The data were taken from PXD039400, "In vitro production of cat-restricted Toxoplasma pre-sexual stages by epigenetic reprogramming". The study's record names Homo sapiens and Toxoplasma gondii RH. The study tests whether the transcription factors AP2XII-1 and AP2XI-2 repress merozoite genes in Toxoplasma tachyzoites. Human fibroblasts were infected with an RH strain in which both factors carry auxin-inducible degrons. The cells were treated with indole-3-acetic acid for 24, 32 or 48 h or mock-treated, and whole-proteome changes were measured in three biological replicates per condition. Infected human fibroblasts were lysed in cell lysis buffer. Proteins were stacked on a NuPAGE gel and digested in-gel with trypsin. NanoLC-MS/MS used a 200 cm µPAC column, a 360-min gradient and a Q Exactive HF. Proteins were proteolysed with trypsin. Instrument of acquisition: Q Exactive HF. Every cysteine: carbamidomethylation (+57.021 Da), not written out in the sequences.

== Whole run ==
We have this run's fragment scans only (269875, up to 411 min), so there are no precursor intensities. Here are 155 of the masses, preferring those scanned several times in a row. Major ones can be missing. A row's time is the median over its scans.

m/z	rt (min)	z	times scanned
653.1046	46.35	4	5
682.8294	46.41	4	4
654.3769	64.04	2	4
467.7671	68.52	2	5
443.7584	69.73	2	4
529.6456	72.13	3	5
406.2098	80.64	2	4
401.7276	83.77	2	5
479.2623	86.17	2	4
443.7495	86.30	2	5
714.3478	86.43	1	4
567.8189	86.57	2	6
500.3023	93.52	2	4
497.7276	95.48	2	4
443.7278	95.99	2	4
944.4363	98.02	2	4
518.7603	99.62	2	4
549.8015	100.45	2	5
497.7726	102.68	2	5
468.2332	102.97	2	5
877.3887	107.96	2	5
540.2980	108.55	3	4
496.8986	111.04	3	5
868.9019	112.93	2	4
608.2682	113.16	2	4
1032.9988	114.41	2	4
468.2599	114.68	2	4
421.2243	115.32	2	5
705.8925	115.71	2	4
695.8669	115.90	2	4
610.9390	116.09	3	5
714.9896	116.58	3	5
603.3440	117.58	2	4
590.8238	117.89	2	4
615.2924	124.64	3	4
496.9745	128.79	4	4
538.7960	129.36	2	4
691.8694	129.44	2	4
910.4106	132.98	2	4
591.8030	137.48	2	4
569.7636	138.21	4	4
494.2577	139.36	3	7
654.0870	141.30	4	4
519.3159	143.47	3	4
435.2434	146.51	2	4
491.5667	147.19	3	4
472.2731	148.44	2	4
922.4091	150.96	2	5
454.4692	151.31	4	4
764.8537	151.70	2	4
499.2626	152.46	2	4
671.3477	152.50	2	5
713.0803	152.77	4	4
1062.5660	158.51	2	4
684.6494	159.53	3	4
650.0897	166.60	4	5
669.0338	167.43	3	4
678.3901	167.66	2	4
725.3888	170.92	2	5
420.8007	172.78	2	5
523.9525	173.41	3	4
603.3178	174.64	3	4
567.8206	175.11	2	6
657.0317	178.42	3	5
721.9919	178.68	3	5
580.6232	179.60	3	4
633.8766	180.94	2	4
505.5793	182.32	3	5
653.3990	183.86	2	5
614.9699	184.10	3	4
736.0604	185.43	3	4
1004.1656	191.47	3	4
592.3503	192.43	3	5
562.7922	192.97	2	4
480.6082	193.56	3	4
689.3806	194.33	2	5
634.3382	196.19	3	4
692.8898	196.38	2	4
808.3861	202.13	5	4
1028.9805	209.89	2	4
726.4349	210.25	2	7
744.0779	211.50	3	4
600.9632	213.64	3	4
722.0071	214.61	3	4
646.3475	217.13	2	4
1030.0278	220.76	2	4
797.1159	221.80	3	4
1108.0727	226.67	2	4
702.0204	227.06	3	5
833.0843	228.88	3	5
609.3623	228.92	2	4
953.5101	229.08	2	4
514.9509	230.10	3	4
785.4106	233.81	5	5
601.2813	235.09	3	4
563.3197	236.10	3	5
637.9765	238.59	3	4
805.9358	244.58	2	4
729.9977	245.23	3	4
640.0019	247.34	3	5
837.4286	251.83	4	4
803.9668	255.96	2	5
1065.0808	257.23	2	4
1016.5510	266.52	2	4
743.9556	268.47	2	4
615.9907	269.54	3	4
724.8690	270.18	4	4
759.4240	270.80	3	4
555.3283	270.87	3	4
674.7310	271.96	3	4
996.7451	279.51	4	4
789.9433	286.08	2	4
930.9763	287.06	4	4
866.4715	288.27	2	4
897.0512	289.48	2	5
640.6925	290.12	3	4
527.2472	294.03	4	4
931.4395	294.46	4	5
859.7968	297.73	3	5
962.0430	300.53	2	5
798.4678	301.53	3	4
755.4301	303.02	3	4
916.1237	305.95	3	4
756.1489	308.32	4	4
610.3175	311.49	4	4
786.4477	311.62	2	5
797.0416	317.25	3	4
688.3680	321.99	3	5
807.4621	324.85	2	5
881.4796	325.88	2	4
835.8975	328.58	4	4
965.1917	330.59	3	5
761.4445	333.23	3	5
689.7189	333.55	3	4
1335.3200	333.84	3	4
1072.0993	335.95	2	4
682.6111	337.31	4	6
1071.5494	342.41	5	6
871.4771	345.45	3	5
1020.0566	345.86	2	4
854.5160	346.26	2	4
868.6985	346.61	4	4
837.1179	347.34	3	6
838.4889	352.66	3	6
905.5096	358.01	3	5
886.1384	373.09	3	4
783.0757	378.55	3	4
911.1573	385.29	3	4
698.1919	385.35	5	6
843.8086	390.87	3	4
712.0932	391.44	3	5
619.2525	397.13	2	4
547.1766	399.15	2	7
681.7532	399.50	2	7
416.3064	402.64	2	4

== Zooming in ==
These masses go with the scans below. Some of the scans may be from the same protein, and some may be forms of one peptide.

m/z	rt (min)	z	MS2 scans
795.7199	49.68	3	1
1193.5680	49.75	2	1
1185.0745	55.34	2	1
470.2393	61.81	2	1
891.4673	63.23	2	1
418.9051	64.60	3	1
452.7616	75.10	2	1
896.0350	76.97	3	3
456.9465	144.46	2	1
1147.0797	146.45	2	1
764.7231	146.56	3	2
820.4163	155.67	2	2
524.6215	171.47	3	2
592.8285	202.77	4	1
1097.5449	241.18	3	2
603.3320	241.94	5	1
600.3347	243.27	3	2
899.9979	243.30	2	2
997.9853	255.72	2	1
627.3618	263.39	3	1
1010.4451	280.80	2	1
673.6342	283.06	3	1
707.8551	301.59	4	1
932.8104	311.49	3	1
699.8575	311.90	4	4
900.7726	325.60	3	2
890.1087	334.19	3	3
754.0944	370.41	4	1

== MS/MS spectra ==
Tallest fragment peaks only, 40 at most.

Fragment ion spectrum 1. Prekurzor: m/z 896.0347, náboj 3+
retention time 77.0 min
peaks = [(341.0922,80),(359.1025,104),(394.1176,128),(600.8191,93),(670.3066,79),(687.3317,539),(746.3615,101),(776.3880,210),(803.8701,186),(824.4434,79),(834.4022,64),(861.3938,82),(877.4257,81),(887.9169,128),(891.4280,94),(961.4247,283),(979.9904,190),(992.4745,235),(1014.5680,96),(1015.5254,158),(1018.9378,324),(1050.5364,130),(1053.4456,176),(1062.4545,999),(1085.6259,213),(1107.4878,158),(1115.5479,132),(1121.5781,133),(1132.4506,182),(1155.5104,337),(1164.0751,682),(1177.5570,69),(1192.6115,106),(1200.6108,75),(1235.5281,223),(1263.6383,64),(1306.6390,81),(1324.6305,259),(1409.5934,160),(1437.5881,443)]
Proposed sequence: ESCWSDEADDRVEDTGFPANEEK, very high
From: Putative elongation factor Tu (TGRH88_006630, A0A7J6KD18, Toxoplasma gondii)
Peaks accounted for:
b3-H2O 359.1025
y6-NH3 670.3066
y6 687.3317
y13 2+ 746.3615
y14 2+ 803.8701
y7 834.4022
y15 2+ 861.3938
y8 891.4280
y17 2+ 961.4247
y9 992.4745
y18 2+ 1018.9378
y19-H2O 2+ 1053.4456
y19 2+ 1062.4545
y10 1107.4878
b20-H2O 2+ 1132.4506
y20 2+ 1155.5104
y21 2+ 1235.5281

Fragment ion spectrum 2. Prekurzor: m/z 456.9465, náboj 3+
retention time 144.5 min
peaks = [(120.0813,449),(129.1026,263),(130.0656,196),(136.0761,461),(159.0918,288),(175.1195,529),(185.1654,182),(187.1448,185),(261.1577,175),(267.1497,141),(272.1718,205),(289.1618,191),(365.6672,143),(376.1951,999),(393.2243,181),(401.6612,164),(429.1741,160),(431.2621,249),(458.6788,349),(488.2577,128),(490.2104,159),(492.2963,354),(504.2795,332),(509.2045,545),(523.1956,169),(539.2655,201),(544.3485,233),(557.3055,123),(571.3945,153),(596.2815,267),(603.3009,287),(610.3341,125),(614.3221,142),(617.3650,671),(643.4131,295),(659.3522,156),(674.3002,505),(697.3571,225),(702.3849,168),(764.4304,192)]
Proposed sequence: TLGVNQLVIAVNK, high
From: Putative elongation factor Tu (TGRH88_006630, A0A7J6KD18, Toxoplasma gondii)
Peaks accounted for:
y1-H2O 129.1026
a2 187.1448
y2 261.1577
y4 431.2621
y5 544.3485
y6 643.4131

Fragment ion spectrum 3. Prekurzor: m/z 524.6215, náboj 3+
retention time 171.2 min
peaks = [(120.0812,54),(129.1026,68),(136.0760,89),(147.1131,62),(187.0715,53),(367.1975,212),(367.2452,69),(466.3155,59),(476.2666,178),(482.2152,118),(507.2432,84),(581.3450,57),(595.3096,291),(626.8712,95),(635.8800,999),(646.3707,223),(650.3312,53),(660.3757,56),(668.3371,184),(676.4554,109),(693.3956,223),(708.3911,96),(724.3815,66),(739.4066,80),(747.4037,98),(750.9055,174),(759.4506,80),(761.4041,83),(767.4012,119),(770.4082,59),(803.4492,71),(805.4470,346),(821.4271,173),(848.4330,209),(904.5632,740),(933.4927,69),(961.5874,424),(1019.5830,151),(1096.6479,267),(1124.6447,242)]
Proposed sequence: ADDPLRVPILDGYK, very high
From: Putative elongation factor Tu (TGRH88_006630, A0A7J6KD18, Toxoplasma gondii)
Peaks accounted for:
y1-H2O 129.1026
imm Y 136.0760
y1 147.1131
b2 187.0715
y3 367.1975
int PLR 367.2452
int PLRV 466.3155
y5 595.3096
y11-H2O 2+ 626.8712
y11 2+ 635.8800
b6-H2O 650.3312
b6 668.3371
int PLRVPI 676.4554
y12 2+ 693.3956
y6 708.3911
a7 739.4066
y13 2+ 750.9055
b7 767.4012
y7 805.4470

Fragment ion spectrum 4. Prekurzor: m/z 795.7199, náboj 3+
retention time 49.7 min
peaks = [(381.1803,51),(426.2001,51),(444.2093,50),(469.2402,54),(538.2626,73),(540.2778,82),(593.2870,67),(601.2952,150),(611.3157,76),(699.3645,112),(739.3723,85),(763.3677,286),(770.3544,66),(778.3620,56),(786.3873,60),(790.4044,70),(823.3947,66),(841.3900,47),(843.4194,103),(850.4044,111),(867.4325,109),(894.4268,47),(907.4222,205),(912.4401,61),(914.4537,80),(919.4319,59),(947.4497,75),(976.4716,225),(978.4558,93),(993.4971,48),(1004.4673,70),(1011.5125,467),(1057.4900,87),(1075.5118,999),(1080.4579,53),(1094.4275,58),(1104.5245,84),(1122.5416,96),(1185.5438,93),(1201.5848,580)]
Proposed sequence: AAETAPAASAAAAQQPAGSPEGVM[+15.9949]SK, high
From: Putative elongation factor Tu (TGRH88_006630, A0A7J6KD18, Toxoplasma gondii)
Peaks accounted for:
y3 381.1803
b5-H2O 426.2001
b5 444.2093
int PAASAA 469.2402
y11 2+ 538.2626
y12-H2O 2+ 593.2870
y7-CH4SO 699.3645
y7 763.3677
b10-H2O 823.3947
y9-CH4SO 843.4194
y8 850.4044
b11-H2O 894.4268
y9 907.4222
b11 912.4401
y10-CH4SO 914.4537
y10 978.4558
y11-CH4SO 1011.5125
y11-H2O 1057.4900
y11 1075.5118
y12-H2O 1185.5438

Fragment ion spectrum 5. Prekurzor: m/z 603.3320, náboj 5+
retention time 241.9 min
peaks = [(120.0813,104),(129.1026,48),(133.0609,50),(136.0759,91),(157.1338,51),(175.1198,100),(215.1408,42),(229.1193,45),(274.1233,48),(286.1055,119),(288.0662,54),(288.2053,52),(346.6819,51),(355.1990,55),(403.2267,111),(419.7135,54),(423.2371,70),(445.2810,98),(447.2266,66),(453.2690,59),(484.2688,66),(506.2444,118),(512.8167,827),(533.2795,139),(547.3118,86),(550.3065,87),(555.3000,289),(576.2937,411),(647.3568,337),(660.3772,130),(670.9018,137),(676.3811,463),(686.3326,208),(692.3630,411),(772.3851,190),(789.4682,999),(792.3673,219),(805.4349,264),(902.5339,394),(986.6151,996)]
Proposed sequence: LGIVELLEHRPLVTAGYSCVLHAHTAR, high
From: Putative elongation factor Tu (TGRH88_006630, A0A7J6KD18, Toxoplasma gondii)
Peaks accounted for:
imm Y 136.0759
y1 175.1198
y6 2+ 346.6819
y7 2+ 403.2267
y4 484.2688
y5 555.3000
y10 2+ 576.2937
y12 2+ 686.3326
y6 692.3630
y14 2+ 772.3851
y7 805.4349

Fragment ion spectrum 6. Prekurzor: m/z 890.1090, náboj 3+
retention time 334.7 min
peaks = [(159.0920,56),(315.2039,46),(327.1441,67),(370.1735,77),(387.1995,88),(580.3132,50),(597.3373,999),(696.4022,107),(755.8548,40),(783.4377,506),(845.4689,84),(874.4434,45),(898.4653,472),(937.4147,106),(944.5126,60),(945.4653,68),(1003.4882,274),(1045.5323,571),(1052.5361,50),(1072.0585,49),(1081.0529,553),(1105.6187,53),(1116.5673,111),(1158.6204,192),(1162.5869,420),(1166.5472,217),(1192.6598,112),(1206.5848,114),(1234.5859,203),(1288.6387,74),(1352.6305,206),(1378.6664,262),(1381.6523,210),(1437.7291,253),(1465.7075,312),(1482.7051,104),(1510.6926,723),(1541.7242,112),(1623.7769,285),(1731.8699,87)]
Proposed sequence: ASWYGTDRPSLFELFDSVPLPDR, very high
From: Putative elongation factor Tu (TGRH88_006630, A0A7J6KD18, Toxoplasma gondii)
Peaks accounted for:
imm W 159.0920
b3-H2O 327.1441
y3-NH3 370.1735
y3 387.1995
y5-NH3 580.3132
y5 597.3373
y6 696.4022
b13 2+ 755.8548
y7 783.4377
y8 898.4653
b8 937.4147
y16 2+ 944.5126
y9 1045.5323
y18 2+ 1052.5361
y19-H2O 2+ 1072.0585
y19 2+ 1081.0529
y10 1158.6204
y20 2+ 1162.5869
a11 1206.5848
b11 1234.5859
b12 1381.6523
a13 1482.7051
b13 1510.6926
b14 1623.7769
y15 1731.8699

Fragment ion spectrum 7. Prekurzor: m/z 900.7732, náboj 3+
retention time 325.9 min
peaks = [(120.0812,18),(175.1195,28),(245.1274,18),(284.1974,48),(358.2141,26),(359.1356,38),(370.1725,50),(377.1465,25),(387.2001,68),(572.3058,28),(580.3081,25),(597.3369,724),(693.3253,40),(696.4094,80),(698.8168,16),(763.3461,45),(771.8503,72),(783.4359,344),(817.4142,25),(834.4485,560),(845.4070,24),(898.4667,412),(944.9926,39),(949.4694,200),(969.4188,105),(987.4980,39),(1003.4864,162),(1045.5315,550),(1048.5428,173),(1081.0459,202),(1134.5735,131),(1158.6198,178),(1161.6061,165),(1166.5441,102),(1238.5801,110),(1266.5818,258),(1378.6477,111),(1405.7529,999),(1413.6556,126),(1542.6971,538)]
Compared with scan 6, the neutral mass is about 31.99 Da heavier. Shared peaks include that scan's y3, y5, y6, y7, y8, y9, y10 and y19 2+. Moved by the same mass, divided by the ion's charge: that scan's b8 to 969.4188, b11 to 1266.5818, b12 to 1413.6556, b13 to 1542.6971, b13 2+ to 771.8503.
Proposed sequence: ASW[+31.9898]YGTDRPSLFELFDSVPLPDR, high
From: Putative elongation factor Tu (TGRH88_006630, A0A7J6KD18, Toxoplasma gondii)
Peaks accounted for:
imm F 120.0812
y1 175.1195
b3-H2O 359.1356
y3-NH3 370.1725
b3 377.1465
y3 387.2001
y5-NH3 580.3081
y5 597.3369
y6 696.4094
b12-NH3 2+ 698.8168
b13 2+ 771.8503
y7 783.4359
y8 898.4667
b8 969.4188
y9 1045.5315
y19 2+ 1081.0459
y10 1158.6198
a11 1238.5801
b11 1266.5818
b12 1413.6556
b13 1542.6971

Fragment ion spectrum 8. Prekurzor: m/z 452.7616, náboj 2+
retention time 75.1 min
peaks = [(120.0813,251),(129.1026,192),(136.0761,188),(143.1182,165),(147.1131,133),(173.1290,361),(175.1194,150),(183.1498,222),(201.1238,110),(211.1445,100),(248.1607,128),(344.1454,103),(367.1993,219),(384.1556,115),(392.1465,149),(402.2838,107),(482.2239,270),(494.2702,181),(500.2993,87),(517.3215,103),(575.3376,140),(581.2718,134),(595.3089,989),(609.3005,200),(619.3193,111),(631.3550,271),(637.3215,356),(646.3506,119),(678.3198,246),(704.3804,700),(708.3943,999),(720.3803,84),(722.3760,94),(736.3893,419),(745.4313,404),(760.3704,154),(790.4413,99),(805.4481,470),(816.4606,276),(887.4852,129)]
Compared with scan 3, the neutral mass is about 667.33 Da lighter. Recurring here: that scan's y1, y3, y5, y6 and y7.
Proposed sequence: VPILDGYK, very high
From: Putative elongation factor Tu (TGRH88_006630, A0A7J6KD18, Toxoplasma gondii)
Peaks accounted for:
y1-H2O 129.1026
imm Y 136.0761
y1 147.1131
y3 367.1993
y4 482.2239
y5 595.3089
y6 708.3943
y7 805.4481

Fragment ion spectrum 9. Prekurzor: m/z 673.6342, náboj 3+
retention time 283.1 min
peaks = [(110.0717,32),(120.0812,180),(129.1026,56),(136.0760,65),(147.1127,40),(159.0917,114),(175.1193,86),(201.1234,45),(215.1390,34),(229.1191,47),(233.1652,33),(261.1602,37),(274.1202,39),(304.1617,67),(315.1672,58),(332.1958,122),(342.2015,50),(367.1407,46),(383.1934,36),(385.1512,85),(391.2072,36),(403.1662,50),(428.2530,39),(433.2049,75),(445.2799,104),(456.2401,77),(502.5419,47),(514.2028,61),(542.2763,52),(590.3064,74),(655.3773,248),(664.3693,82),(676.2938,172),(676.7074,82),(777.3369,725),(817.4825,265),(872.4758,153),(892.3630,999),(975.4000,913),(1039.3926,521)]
Proposed sequence: ESWFLAFVM[+15.9949]DTNEEER, very high
From: Putative elongation factor Tu (TGRH88_006630, A0A7J6KD18, Toxoplasma gondii)
Peaks accounted for:
imm F 120.0812
imm W 159.0917
y1 175.1193
int FL-CO 233.1652
int FL 261.1602
int SW 274.1202
y2 304.1617
int FLA 332.1958
b3-H2O 385.1512
b3 403.1662
y3 433.2049
y5 676.2938
y6 777.3369
y7 892.3630
y8-CH4SO 975.4000
y8 1039.3926

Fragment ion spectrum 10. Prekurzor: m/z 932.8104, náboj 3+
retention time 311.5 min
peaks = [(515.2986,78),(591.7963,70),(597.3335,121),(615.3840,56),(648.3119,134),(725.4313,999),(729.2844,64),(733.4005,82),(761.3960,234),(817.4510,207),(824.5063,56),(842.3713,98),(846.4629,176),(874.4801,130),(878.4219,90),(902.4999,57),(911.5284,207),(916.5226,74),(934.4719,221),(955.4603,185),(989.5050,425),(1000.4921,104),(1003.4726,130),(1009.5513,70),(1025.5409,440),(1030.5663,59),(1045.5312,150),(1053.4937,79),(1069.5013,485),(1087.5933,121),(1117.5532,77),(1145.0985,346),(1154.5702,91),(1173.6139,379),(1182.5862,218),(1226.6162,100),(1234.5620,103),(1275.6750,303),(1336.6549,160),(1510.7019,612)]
Compared with scan 6, this peptide measures about 128.10 Da heavier. Recurring here: scan 6's b11 and b13. Shifted by that mass: that scan's y3 to 515.2986 (y4 here), y5 to 725.4313 (y6 here), y6 to 824.5063 (y7 here), y7 to 911.5284 (y8 here), y9 to 1173.6139 (y10 here).
Proposed sequence: ASWYGTDRPSLFELFDSVPLPDRK, high
From: Putative elongation factor Tu (TGRH88_006630, A0A7J6KD18, Toxoplasma gondii)
Peaks accounted for:
y4 515.2986
y6 725.4313
y7 824.5063
y8 911.5284
y9-NH3 1009.5513
y20 2+ 1145.0985
y10 1173.6139
y21 2+ 1226.6162
b11 1234.5620
b13 1510.7019
Looks chimeric with: RSEFQLIDLSDDGFCTLLLENGETKDDLM[+15.9949]LPK (4+), giving b5 648.3119, b6 761.3960, b7 874.4801, b8 989.5050

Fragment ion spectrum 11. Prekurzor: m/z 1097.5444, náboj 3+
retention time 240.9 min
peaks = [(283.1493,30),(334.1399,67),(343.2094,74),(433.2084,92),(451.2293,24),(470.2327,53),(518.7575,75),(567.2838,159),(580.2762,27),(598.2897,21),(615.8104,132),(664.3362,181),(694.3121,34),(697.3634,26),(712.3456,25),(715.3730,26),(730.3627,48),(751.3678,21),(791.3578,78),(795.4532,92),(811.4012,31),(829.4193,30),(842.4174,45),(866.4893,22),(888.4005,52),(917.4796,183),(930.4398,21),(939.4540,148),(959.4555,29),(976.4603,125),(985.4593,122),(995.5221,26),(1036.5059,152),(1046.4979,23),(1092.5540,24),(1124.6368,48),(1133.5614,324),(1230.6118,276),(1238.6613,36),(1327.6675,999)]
Proposed sequence: [+42.0106]-SGFVFNPNASVFVPGGVSSAPPPPPPASEDPAR, high
From: Putative elongation factor Tu (TGRH88_006630, A0A7J6KD18, Toxoplasma gondii)
Peaks accounted for:
b3 334.1399
y3 343.2094
b4 433.2084
y9 2+ 470.2327
y10 2+ 518.7575
y11 2+ 567.2838
b5 580.2762
y12 2+ 615.8104
y13 2+ 664.3362
y9 939.4540
b9 976.4603
y10 1036.5059
y11 1133.5614
y12 1230.6118
y13 1327.6675

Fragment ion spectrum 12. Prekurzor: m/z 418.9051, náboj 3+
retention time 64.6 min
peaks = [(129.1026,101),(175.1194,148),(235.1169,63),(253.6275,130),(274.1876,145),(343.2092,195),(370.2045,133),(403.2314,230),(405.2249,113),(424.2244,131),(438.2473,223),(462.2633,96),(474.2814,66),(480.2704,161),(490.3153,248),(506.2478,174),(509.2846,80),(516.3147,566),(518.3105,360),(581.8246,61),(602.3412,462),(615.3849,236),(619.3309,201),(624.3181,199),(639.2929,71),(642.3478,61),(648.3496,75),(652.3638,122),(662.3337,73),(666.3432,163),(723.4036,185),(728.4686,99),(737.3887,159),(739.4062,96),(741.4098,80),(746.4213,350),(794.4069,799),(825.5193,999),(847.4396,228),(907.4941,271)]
Proposed sequence: RFTLLDAPGHK, very high
From: Putative elongation factor Tu (TGRH88_006630, A0A7J6KD18, Toxoplasma gondii)
Peaks accounted for:
y1-H2O 129.1026
b3 405.2249
y4 438.2473
a4 490.3153
y5 509.2846
b4 518.3105
y6 624.3181
b6 746.4213
Looks chimeric with: IACIGAWHPAR (3+), giving y1 175.1194, y3 343.2092, y4 480.2704, y6 737.3887, y7 794.4069, y8 907.4941

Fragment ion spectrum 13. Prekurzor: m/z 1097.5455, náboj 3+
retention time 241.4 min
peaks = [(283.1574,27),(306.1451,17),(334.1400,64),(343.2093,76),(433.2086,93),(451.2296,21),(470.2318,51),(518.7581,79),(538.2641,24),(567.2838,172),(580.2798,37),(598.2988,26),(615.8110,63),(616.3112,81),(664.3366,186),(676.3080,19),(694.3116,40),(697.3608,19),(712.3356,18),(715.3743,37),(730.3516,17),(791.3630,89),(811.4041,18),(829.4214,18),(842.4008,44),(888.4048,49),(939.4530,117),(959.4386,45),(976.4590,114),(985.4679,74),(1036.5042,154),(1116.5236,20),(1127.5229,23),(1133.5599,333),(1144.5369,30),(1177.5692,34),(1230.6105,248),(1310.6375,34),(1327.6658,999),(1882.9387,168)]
The same precursor as scan 11. Shared peaks include that scan's y10, y10 2+, y11, y11 2+, y12, y12 2+, y13 and y13 2+.
Proposed sequence: [+42.0106]-SGFVFNPNASVFVPGGVSSAPPPPPPASEDPAR, high
From: Putative elongation factor Tu (TGRH88_006630, A0A7J6KD18, Toxoplasma gondii)
Peaks accounted for:
a3 306.1451
b3 334.1400
y3 343.2093
b4 433.2086
y9 2+ 470.2318
y10 2+ 518.7581
y11 2+ 567.2838
b5 580.2798
y12 2+ 615.8110
int PNASVF 616.3112
y13 2+ 664.3366
b6-H2O 676.3080
y8 842.4008
y9 939.4530
b9 976.4590
y10 1036.5042
y11-NH3 1116.5236
y11 1133.5599
b11-H2O 1144.5369
y12 1230.6105
y13-NH3 1310.6375
y13 1327.6658
y20 1882.9387

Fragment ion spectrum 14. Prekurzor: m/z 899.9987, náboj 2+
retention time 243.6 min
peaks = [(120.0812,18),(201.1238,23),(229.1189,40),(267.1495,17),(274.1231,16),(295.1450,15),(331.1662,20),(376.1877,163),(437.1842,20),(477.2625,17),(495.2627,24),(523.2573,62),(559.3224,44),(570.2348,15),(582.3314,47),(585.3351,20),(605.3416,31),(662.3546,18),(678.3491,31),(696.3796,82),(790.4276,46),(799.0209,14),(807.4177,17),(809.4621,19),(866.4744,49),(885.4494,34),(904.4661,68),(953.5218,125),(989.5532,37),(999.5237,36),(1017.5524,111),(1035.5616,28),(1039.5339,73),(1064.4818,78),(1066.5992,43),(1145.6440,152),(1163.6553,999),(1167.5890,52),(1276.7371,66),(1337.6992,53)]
Proposed sequence: DIFFIPISGLHGQNLK, very high
From: Putative elongation factor Tu (TGRH88_006630, A0A7J6KD18, Toxoplasma gondii)
Peaks accounted for:
imm F 120.0812
a2 201.1238
b2 229.1189
int FF-CO 267.1495
int FF 295.1450
b3 376.1877
y9 2+ 477.2625
a4 495.2627
b4 523.2573
y5 559.3224
y11 2+ 582.3314
int PISGLH 605.3416
y6 696.3796
y7 809.4621
y8 866.4744
y9 953.5218
y10 1066.5992
y11-H2O 1145.6440
y11 1163.6553
y12 1276.7371

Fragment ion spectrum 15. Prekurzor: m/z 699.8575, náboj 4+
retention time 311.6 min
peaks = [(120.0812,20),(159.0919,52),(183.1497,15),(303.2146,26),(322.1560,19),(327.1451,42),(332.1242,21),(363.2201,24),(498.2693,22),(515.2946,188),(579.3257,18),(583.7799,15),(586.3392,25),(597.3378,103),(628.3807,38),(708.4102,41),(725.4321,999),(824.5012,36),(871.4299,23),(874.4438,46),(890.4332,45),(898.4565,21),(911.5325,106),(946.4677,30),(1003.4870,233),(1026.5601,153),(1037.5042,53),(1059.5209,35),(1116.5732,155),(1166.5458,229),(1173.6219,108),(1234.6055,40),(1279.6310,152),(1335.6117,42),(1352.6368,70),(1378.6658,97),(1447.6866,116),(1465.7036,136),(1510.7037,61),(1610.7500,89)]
The same neutral mass as scan 10, at another charge and at about the same time. Shared peaks include scan 10's b13, y4, y6, y7, y8 and y10.
Proposed sequence: ASWYGTDRPSLFELFDSVPLPDRK, high
From: Putative elongation factor Tu (TGRH88_006630, A0A7J6KD18, Toxoplasma gondii)
Peaks accounted for:
imm F 120.0812
imm W 159.0919
y2 303.2146
b3-H2O 327.1451
y6 2+ 363.2201
y4-NH3 498.2693
y4 515.2946
int PLPDR 579.3257
y5 628.3807
y6-NH3 708.4102
y6 725.4321
y7 824.5012
y8 911.5325
y9 1026.5601
y10 1173.6219
b13 1510.7037

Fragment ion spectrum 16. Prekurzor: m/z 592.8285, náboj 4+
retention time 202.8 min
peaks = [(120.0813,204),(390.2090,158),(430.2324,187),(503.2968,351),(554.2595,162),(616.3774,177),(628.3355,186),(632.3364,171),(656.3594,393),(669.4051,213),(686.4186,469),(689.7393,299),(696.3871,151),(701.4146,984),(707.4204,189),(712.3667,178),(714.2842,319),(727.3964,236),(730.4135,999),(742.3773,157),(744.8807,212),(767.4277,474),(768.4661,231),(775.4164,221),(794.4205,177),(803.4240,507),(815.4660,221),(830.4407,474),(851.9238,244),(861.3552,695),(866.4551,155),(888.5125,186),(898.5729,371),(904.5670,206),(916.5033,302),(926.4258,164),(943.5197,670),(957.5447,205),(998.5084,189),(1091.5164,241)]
Proposed sequence: no peptide assigned

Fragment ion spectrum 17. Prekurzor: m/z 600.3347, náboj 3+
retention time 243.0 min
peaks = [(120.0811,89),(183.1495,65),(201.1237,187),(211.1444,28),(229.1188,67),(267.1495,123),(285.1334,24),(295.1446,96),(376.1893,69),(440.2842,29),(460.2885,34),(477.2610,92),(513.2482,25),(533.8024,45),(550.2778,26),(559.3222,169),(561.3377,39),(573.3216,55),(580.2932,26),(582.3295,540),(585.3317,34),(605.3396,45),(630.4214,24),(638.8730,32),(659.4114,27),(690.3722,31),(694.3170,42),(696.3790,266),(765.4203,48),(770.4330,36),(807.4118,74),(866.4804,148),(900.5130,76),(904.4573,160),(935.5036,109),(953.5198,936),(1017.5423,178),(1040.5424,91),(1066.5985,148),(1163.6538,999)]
The same neutral mass as scan 14, at another charge. The peaks in common include scan 14's y5, y6, y8, y9, y9 2+, y10, y11 and y11 2+.
Proposed sequence: DIFFIPISGLHGQNLK, very high
From: Putative elongation factor Tu (TGRH88_006630, A0A7J6KD18, Toxoplasma gondii)
Peaks accounted for:
imm F 120.0811
int IP-CO 183.1495
a2 201.1237
int IP 211.1444
b2 229.1188
int FF-CO 267.1495
int FF 295.1446
b3 376.1893
y9 2+ 477.2610
y10 2+ 533.8024
y5 559.3222
y11-H2O 2+ 573.3216
y11 2+ 582.3295
int PISGLH 605.3396
y12 2+ 638.8730
y6 696.3790
y8 866.4804
y9-H2O 935.5036
y9 953.5198
y10 1066.5985
y11 1163.6538

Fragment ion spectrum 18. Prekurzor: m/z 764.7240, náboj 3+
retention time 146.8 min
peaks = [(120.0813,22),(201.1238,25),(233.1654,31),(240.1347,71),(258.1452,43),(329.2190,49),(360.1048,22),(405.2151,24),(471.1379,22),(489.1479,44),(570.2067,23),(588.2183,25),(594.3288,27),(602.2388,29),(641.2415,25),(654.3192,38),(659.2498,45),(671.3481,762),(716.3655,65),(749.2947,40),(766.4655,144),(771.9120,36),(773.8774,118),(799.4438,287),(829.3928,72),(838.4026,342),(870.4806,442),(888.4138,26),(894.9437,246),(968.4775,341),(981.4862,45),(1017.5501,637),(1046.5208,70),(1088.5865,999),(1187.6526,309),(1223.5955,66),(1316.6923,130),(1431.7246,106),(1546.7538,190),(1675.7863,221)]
Proposed sequence: VTGVFIEDDEVAFAKPGENVR, very high
From: Putative elongation factor Tu (TGRH88_006630, A0A7J6KD18, Toxoplasma gondii)
Peaks accounted for:
imm F 120.0813
b2 201.1238
b3-H2O 240.1347
b3 258.1452
int EDD 360.1048
int TGVF 405.2151
int EDDE 489.1479
y11 2+ 594.3288
y6-NH3 654.3192
y6 671.3481
y13 2+ 716.3655
y14 2+ 773.8774
y7 799.4438
y15-H2O 2+ 829.3928
y15 2+ 838.4026
y8 870.4806
y16 2+ 894.9437
y17 2+ 968.4775
y9 1017.5501
y19 2+ 1046.5208
y10 1088.5865
y11 1187.6526
y12 1316.6923
y13 1431.7246
y14 1546.7538
y15 1675.7863

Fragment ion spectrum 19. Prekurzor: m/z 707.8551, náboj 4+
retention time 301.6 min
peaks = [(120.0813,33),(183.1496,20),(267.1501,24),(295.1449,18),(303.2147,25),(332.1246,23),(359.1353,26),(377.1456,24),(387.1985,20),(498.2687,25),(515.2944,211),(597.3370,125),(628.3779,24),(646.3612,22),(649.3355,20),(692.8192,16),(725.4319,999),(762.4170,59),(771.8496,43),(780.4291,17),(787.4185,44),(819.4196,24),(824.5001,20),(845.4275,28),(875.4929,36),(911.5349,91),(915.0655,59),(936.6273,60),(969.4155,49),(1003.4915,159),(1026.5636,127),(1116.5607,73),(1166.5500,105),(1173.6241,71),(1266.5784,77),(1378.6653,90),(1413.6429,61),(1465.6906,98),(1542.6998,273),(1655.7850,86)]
Relative to scan 10, the neutral mass is about 31.98 Da heavier. Shared peaks include scan 10's y4, y6, y7, y8 and y10. Moved by the same mass: that scan's b13 to 1542.6998.
Proposed sequence: ASW[+31.9898]YGTDRPSLFELFDSVPLPDRK, high
From: Putative elongation factor Tu (TGRH88_006630, A0A7J6KD18, Toxoplasma gondii)
Peaks accounted for:
imm F 120.0813
y2 303.2147
b3-H2O 359.1353
b3 377.1456
y4-NH3 498.2687
y4 515.2944
y5 628.3779
y6 725.4319
b13 2+ 771.8496
y7 824.5001
y8 911.5349
b8 969.4155
y9 1026.5636
y10 1173.6241
b11 1266.5784
b12 1413.6429
b13 1542.6998
b14 1655.7850

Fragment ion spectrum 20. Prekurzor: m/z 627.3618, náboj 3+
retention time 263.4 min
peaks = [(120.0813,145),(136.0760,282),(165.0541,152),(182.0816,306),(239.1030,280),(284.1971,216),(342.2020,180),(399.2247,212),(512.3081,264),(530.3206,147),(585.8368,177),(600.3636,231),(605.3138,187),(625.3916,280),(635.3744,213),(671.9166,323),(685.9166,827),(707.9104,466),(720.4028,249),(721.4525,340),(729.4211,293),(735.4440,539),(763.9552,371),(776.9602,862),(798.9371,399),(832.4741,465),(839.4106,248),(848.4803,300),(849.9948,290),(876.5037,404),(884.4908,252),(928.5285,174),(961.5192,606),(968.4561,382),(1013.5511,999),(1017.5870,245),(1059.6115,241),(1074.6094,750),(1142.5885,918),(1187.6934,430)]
Proposed sequence: LGIVELLEHRPLVTAGY, very high
From: Putative elongation factor Tu (TGRH88_006630, A0A7J6KD18, Toxoplasma gondii)
Peaks accounted for:
imm Y 136.0760
y1 182.0816
y2 239.1030
b3 284.1971
int IVE 342.2020
int GIVE 399.2247
b5 512.3081
b6 625.3916
b12 2+ 685.9166
y7 720.4028
b13 2+ 735.4440
b14-H2O 2+ 776.9602
y14 2+ 798.9371
b16 2+ 849.9948
y8 876.5037
y9 1013.5511
y10 1142.5885

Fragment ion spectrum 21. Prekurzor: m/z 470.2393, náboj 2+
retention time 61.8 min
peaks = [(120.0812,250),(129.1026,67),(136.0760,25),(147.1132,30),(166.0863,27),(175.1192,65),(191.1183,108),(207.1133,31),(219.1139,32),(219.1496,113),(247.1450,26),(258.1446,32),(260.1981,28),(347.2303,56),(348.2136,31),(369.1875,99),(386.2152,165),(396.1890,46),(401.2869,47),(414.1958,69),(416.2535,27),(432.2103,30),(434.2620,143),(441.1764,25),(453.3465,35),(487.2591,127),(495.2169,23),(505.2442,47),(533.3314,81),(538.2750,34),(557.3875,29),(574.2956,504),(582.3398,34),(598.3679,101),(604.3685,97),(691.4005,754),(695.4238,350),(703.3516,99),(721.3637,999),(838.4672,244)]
Proposed sequence: AFFSTPNR, very high
From: Putative elongation factor Tu (TGRH88_006630, A0A7J6KD18, Toxoplasma gondii)
Peaks accounted for:
imm F 120.0812
y1 175.1192
a2 191.1183
b2 219.1139
y3-NH3 369.1875
y3 386.2152
y4 487.2591
y5 574.2956
y6-H2O 703.3516
y6 721.3637

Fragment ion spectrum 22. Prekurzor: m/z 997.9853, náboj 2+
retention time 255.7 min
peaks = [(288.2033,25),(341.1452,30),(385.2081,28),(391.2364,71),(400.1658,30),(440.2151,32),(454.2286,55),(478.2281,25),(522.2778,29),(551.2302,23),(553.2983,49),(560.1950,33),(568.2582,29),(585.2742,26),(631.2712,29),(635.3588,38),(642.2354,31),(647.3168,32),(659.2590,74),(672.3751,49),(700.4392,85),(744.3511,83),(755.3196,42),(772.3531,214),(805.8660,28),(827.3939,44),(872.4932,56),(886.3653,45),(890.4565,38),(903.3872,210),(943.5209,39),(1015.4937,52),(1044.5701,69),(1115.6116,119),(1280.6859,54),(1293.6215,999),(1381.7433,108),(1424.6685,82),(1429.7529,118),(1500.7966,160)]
Proposed sequence: VEAGTLMPGMNCVLMPFK, high
From: Putative elongation factor Tu (TGRH88_006630, A0A7J6KD18, Toxoplasma gondii)
Peaks accounted for:
y3 391.2364
int PGMN 400.1658
b5-H2O 440.2151
y4 522.2778
b6-H2O 553.2983
int PGMNC 560.1950
y5 635.3588
y11 2+ 647.3168
y11 1293.6215
y12 1424.6685

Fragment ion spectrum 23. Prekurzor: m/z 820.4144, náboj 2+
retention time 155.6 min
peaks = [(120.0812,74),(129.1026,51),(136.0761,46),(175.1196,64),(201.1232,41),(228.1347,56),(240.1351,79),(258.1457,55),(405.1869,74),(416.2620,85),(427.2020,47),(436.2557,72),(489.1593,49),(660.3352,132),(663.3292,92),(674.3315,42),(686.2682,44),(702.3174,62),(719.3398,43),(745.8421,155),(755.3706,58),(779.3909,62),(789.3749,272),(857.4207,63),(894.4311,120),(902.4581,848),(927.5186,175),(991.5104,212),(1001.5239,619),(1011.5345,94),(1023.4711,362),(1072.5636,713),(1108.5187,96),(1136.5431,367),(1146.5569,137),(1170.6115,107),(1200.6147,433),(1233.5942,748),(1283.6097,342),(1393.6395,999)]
Relative to scan 18, the neutral mass is about 652.34 Da lighter. Recurring here: scan 18's b2 and b3. Moved by the same mass: scan 18's y10 to 436.2557 (y4 here), y13 to 779.3909 (y7 here), y14 to 894.4311 (y8 here), y15 to 1023.4711 (y9 here).
Proposed sequence: VTGVFIEDDEVAFAK, very high
From: Putative elongation factor Tu (TGRH88_006630, A0A7J6KD18, Toxoplasma gondii)
Peaks accounted for:
imm F 120.0812
y1-H2O 129.1026
b2 201.1232
b3-H2O 240.1351
b3 258.1457
y4 436.2557
y7 779.3909
y8 894.4311
y9 1023.4711
y10 1136.5431
y11 1283.6097

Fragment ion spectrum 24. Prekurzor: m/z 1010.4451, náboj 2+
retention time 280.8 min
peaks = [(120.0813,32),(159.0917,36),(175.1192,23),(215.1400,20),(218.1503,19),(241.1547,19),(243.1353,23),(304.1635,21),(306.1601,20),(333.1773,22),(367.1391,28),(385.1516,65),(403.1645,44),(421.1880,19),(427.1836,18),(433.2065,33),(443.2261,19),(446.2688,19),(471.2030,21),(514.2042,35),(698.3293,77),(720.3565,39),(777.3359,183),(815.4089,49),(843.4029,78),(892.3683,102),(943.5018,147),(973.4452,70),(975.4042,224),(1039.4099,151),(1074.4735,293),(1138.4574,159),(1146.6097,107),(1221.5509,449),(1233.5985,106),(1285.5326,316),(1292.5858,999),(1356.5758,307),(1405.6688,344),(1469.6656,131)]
Proposed sequence: ESWFLAFVM[+15.9949]DTNEEER as its M+1 isotope, very high
From: Putative elongation factor Tu (TGRH88_006630, A0A7J6KD18, Toxoplasma gondii)
Peaks accounted for:
imm F 120.0813
imm W 159.0917
y1 175.1192
y2 304.1635
b3-H2O 385.1516
b3 403.1645
int SWF 421.1880
y3 433.2065
y6 777.3359
y7 892.3683
y8-CH4SO 975.4042
y8 1039.4099
y9-CH4SO 1074.4735
y9 1138.4574
y10-CH4SO 1221.5509
y10 1285.5326
y11-CH4SO 1292.5858
y11 1356.5758
y12-CH4SO 1405.6688
y12 1469.6656

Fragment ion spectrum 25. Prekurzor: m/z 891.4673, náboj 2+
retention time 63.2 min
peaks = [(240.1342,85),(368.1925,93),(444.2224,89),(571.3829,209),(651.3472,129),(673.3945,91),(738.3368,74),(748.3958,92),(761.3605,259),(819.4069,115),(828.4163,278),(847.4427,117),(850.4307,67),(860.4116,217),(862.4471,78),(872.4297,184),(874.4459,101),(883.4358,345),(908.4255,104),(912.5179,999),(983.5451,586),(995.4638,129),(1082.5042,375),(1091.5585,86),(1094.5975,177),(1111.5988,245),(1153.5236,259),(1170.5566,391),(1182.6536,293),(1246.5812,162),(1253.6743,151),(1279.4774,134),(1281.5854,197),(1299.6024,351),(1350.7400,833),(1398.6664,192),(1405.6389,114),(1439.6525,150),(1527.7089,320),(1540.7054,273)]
Proposed sequence: ALSCPAAQAPAASLGTAPK, high
From: Putative elongation factor Tu (TGRH88_006630, A0A7J6KD18, Toxoplasma gondii)
Peaks accounted for:
int PAA 240.1342
int PAAQ 368.1925
y7 673.3945
y18-NH3 2+ 847.4427
y10 912.5179
y11 983.5451
y12-NH3 1094.5975
y12 1111.5988
y13 1182.6536
y14 1253.6743
y15 1350.7400

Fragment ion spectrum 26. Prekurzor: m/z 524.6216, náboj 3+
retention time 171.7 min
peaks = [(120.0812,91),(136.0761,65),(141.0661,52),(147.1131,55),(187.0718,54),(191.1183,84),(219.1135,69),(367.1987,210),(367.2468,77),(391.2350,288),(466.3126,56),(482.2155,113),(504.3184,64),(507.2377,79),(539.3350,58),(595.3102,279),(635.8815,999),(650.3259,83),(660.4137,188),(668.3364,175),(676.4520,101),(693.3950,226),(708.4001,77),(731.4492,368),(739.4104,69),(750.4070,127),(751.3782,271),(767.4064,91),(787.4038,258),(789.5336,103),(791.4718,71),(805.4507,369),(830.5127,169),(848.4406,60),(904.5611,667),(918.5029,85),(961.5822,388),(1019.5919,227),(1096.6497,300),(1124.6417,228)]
The same precursor as scan 3. The peaks in common include that scan's b7, y1, y3, y5, y6, y7, y11 2+ and y12 2+.
Proposed sequence: ADDPLRVPILDGYK, very high
From: Putative elongation factor Tu (TGRH88_006630, A0A7J6KD18, Toxoplasma gondii)
Peaks accounted for:
imm Y 136.0761
y1 147.1131
b2 187.0718
y3 367.1987
int PLR 367.2468
int PLRV 466.3126
y5 595.3102
y11 2+ 635.8815
b6-H2O 650.3259
b6 668.3364
int PLRVPI 676.4520
y12 2+ 693.3950
y6 708.4001
a7 739.4104
b7 767.4064
y7 805.4507

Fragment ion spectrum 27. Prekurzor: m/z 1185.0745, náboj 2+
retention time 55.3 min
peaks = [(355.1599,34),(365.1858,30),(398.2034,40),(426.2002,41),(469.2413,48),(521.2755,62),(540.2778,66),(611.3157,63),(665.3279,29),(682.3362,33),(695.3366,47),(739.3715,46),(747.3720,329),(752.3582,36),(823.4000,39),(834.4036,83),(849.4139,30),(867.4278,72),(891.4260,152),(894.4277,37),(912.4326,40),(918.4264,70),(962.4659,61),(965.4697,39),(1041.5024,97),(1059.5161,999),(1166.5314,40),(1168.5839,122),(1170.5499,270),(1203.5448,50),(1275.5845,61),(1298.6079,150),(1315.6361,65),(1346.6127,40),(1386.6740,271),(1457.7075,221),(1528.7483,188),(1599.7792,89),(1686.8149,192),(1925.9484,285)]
Relative to scan 4, the neutral mass is about 16.00 Da lighter. Shifted by that mass: scan 4's y3 to 365.1858, y7 to 747.3720, y8 to 834.4036, y9 to 891.4260, y10 to 962.4659.
Proposed sequence: AAETAPAASAAAAQQPAGSPEGVMSK, very high
From: Putative elongation factor Tu (TGRH88_006630, A0A7J6KD18, Toxoplasma gondii)
Peaks accounted for:
b4-H2O 355.1599
y3 365.1858
int PAASA 398.2034
b5-H2O 426.2002
int PAASAA 469.2413
y5 521.2755
b8-H2O 665.3279
y7 747.3720
b9-H2O 752.3582
b10-H2O 823.4000
y8 834.4036
y9 891.4260
b11-H2O 894.4277
y10 962.4659
b12-H2O 965.4697
y11-H2O 1041.5024
y11 1059.5161
y12-NH3 1170.5499
y13-NH3 1298.6079
y13 1315.6361
y14 1386.6740
y15 1457.7075
y16 1528.7483
y17 1599.7792
y18 1686.8149
y21 1925.9484

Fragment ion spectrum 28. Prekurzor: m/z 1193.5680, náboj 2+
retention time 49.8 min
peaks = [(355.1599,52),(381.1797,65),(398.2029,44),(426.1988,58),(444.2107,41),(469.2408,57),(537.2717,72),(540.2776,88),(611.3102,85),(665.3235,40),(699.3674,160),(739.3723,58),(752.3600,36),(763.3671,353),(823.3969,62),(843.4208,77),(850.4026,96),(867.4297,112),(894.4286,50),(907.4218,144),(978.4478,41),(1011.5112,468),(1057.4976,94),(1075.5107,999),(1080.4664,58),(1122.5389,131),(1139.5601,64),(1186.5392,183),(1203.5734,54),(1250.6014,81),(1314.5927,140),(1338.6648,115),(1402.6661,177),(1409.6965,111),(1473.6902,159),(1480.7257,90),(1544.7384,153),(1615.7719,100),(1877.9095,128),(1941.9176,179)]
Proposed sequence: AAETAPAASAAAAQQPAGSPEGVM[+15.9949]SK as its M+1 isotope, very high
From: Putative elongation factor Tu (TGRH88_006630, A0A7J6KD18, Toxoplasma gondii)
Peaks accounted for:
b4-H2O 355.1599
y3 381.1797
int PAASA 398.2029
b5-H2O 426.1988
b5 444.2107
int PAASAA 469.2408
y5 537.2717
b8-H2O 665.3235
y7-CH4SO 699.3674
b9-H2O 752.3600
y7 763.3671
b10-H2O 823.3969
y9-CH4SO 843.4208
y8 850.4026
b11-H2O 894.4286
y9 907.4218
y10 978.4478
y11-CH4SO 1011.5112
y23 2+ 1057.4976
y11 1075.5107
y12-NH3 1186.5392
y12 1203.5734
y13-NH3 1314.5927
y14-CH4SO 1338.6648
y14 1402.6661
y15-CH4SO 1409.6965
y15 1473.6902
y16 1544.7384
y17 1615.7719
y21 1941.9176

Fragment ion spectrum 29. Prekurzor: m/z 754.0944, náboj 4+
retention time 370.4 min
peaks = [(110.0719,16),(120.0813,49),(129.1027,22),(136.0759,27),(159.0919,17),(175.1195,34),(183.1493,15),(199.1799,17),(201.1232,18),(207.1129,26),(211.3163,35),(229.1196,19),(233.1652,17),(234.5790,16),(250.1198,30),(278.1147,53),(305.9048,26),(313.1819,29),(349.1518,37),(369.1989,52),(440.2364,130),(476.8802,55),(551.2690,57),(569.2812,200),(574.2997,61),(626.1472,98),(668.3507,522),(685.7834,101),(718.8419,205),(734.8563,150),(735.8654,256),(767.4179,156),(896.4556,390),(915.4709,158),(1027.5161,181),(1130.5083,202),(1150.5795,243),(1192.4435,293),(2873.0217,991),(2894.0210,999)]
Proposed sequence: not identified

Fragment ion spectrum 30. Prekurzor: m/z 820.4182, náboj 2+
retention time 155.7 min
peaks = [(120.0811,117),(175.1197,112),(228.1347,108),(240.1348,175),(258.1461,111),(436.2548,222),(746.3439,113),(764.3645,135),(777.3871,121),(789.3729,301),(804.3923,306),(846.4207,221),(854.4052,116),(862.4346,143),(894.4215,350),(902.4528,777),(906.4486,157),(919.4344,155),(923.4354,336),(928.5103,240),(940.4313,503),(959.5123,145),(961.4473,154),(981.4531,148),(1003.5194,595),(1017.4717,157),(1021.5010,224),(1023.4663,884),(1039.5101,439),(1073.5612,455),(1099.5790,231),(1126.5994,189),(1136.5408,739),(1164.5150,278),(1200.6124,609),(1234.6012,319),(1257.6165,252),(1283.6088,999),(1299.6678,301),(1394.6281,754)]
The same precursor as scan 23 and at about the same time. Recurring here: scan 23's b3, y4, y8, y9, y10 and y11.
Proposed sequence: VTGVFIEDDEVAFAK, high
From: Putative elongation factor Tu (TGRH88_006630, A0A7J6KD18, Toxoplasma gondii)
Peaks accounted for:
imm F 120.0811
b3-H2O 240.1348
b3 258.1461
y4 436.2548
y8 894.4215
y9 1023.4663
y10 1136.5408
b12-H2O 1257.6165
y11 1283.6088

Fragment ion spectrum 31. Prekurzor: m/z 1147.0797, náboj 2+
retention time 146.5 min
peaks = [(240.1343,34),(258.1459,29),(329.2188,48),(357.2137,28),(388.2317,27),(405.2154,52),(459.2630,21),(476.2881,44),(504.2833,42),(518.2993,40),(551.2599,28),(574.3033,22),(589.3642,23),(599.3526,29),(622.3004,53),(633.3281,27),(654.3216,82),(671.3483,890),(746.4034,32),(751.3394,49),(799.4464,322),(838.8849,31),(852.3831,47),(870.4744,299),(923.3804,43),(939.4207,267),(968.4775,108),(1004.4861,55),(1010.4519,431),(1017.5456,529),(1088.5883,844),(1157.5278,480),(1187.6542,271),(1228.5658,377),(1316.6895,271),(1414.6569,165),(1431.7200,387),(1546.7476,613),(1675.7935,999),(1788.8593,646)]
Proposed sequence: VTGVFIEDDEVAFAKPGENVR as its M+1 isotope, very high
From: Putative elongation factor Tu (TGRH88_006630, A0A7J6KD18, Toxoplasma gondii)
Peaks accounted for:
b3-H2O 240.1343
b3 258.1459
a4 329.2188
b4 357.2137
y3 388.2317
int TGVF 405.2154
a5 476.2881
b5 504.2833
y5 574.3033
b6-H2O 599.3526
y6-NH3 654.3216
y6 671.3483
b7 746.4034
y7 799.4464
y8 870.4744
y17 2+ 968.4775
y9 1017.5456
y10 1088.5883
y11 1187.6542
y12 1316.6895
y13 1431.7200
y14 1546.7476
y15 1675.7935
y16 1788.8593

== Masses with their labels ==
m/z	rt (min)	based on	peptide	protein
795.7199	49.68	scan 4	AAETAPAASAAAAQQPAGSPEGVM[+15.9949]SK	Putative elongation factor Tu (A0A7J6KD18)
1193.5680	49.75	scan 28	AAETAPAASAAAAQQPAGSPEGVM[+15.9949]SK as its M+1 isotope	Putative elongation factor Tu (A0A7J6KD18)
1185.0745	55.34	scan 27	AAETAPAASAAAAQQPAGSPEGVMSK	Putative elongation factor Tu (A0A7J6KD18)
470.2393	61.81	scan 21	AFFSTPNR	Putative elongation factor Tu (A0A7J6KD18)
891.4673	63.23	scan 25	ALSCPAAQAPAASLGTAPK	Putative elongation factor Tu (A0A7J6KD18)
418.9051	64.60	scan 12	RFTLLDAPGHK	Putative elongation factor Tu (A0A7J6KD18)
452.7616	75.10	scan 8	VPILDGYK	Putative elongation factor Tu (A0A7J6KD18)
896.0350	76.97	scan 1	ESCWSDEADDRVEDTGFPANEEK	Putative elongation factor Tu (A0A7J6KD18)
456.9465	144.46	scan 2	TLGVNQLVIAVNK	Putative elongation factor Tu (A0A7J6KD18)
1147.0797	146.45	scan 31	VTGVFIEDDEVAFAKPGENVR as its M+1 isotope	Putative elongation factor Tu (A0A7J6KD18)
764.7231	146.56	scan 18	VTGVFIEDDEVAFAKPGENVR	Putative elongation factor Tu (A0A7J6KD18)
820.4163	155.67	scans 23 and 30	VTGVFIEDDEVAFAK	Putative elongation factor Tu (A0A7J6KD18)
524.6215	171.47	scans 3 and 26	ADDPLRVPILDGYK	Putative elongation factor Tu (A0A7J6KD18)
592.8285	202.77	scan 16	unlabelled	-
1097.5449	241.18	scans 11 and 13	[+42.0106]-SGFVFNPNASVFVPGGVSSAPPPPPPASEDPAR	Putative elongation factor Tu (A0A7J6KD18)
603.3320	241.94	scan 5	LGIVELLEHRPLVTAGYSCVLHAHTAR	Putative elongation factor Tu (A0A7J6KD18)
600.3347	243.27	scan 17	DIFFIPISGLHGQNLK	Putative elongation factor Tu (A0A7J6KD18)
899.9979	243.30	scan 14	DIFFIPISGLHGQNLK	Putative elongation factor Tu (A0A7J6KD18)
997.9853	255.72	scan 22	VEAGTLMPGMNCVLMPFK	Putative elongation factor Tu (A0A7J6KD18)
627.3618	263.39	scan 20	LGIVELLEHRPLVTAGY	Putative elongation factor Tu (A0A7J6KD18)
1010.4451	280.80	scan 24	ESWFLAFVM[+15.9949]DTNEEER as its M+1 isotope	Putative elongation factor Tu (A0A7J6KD18)
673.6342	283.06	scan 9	ESWFLAFVM[+15.9949]DTNEEER	Putative elongation factor Tu (A0A7J6KD18)
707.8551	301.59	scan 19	ASW[+31.9898]YGTDRPSLFELFDSVPLPDRK	Putative elongation factor Tu (A0A7J6KD18)
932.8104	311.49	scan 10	ASWYGTDRPSLFELFDSVPLPDRK	Putative elongation factor Tu (A0A7J6KD18)
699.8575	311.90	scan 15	ASWYGTDRPSLFELFDSVPLPDRK	Putative elongation factor Tu (A0A7J6KD18)
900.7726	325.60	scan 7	ASW[+31.9898]YGTDRPSLFELFDSVPLPDR	Putative elongation factor Tu (A0A7J6KD18)
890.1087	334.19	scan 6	ASWYGTDRPSLFELFDSVPLPDR	Putative elongation factor Tu (A0A7J6KD18)
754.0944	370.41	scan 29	unlabelled	-

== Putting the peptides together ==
- Scans 1, 2, 3, 4, 5, 6, 7, 8, 9, 10, 11, 12, 13, 14, 15, 17, 18, 19, 20, 21, 22, 23, 24, 25, 26, 27, 28, 30 and 31: 18 peptides of Putative elongation factor Tu (TGRH88_006630, A0A7J6KD18, Toxoplasma gondii). These scans cover residues 2-53, 79-127, 194-209, 220-238, 284-296, 330-345, 360-397, 407-424, 429-449 and 483-509 of its 586 residues.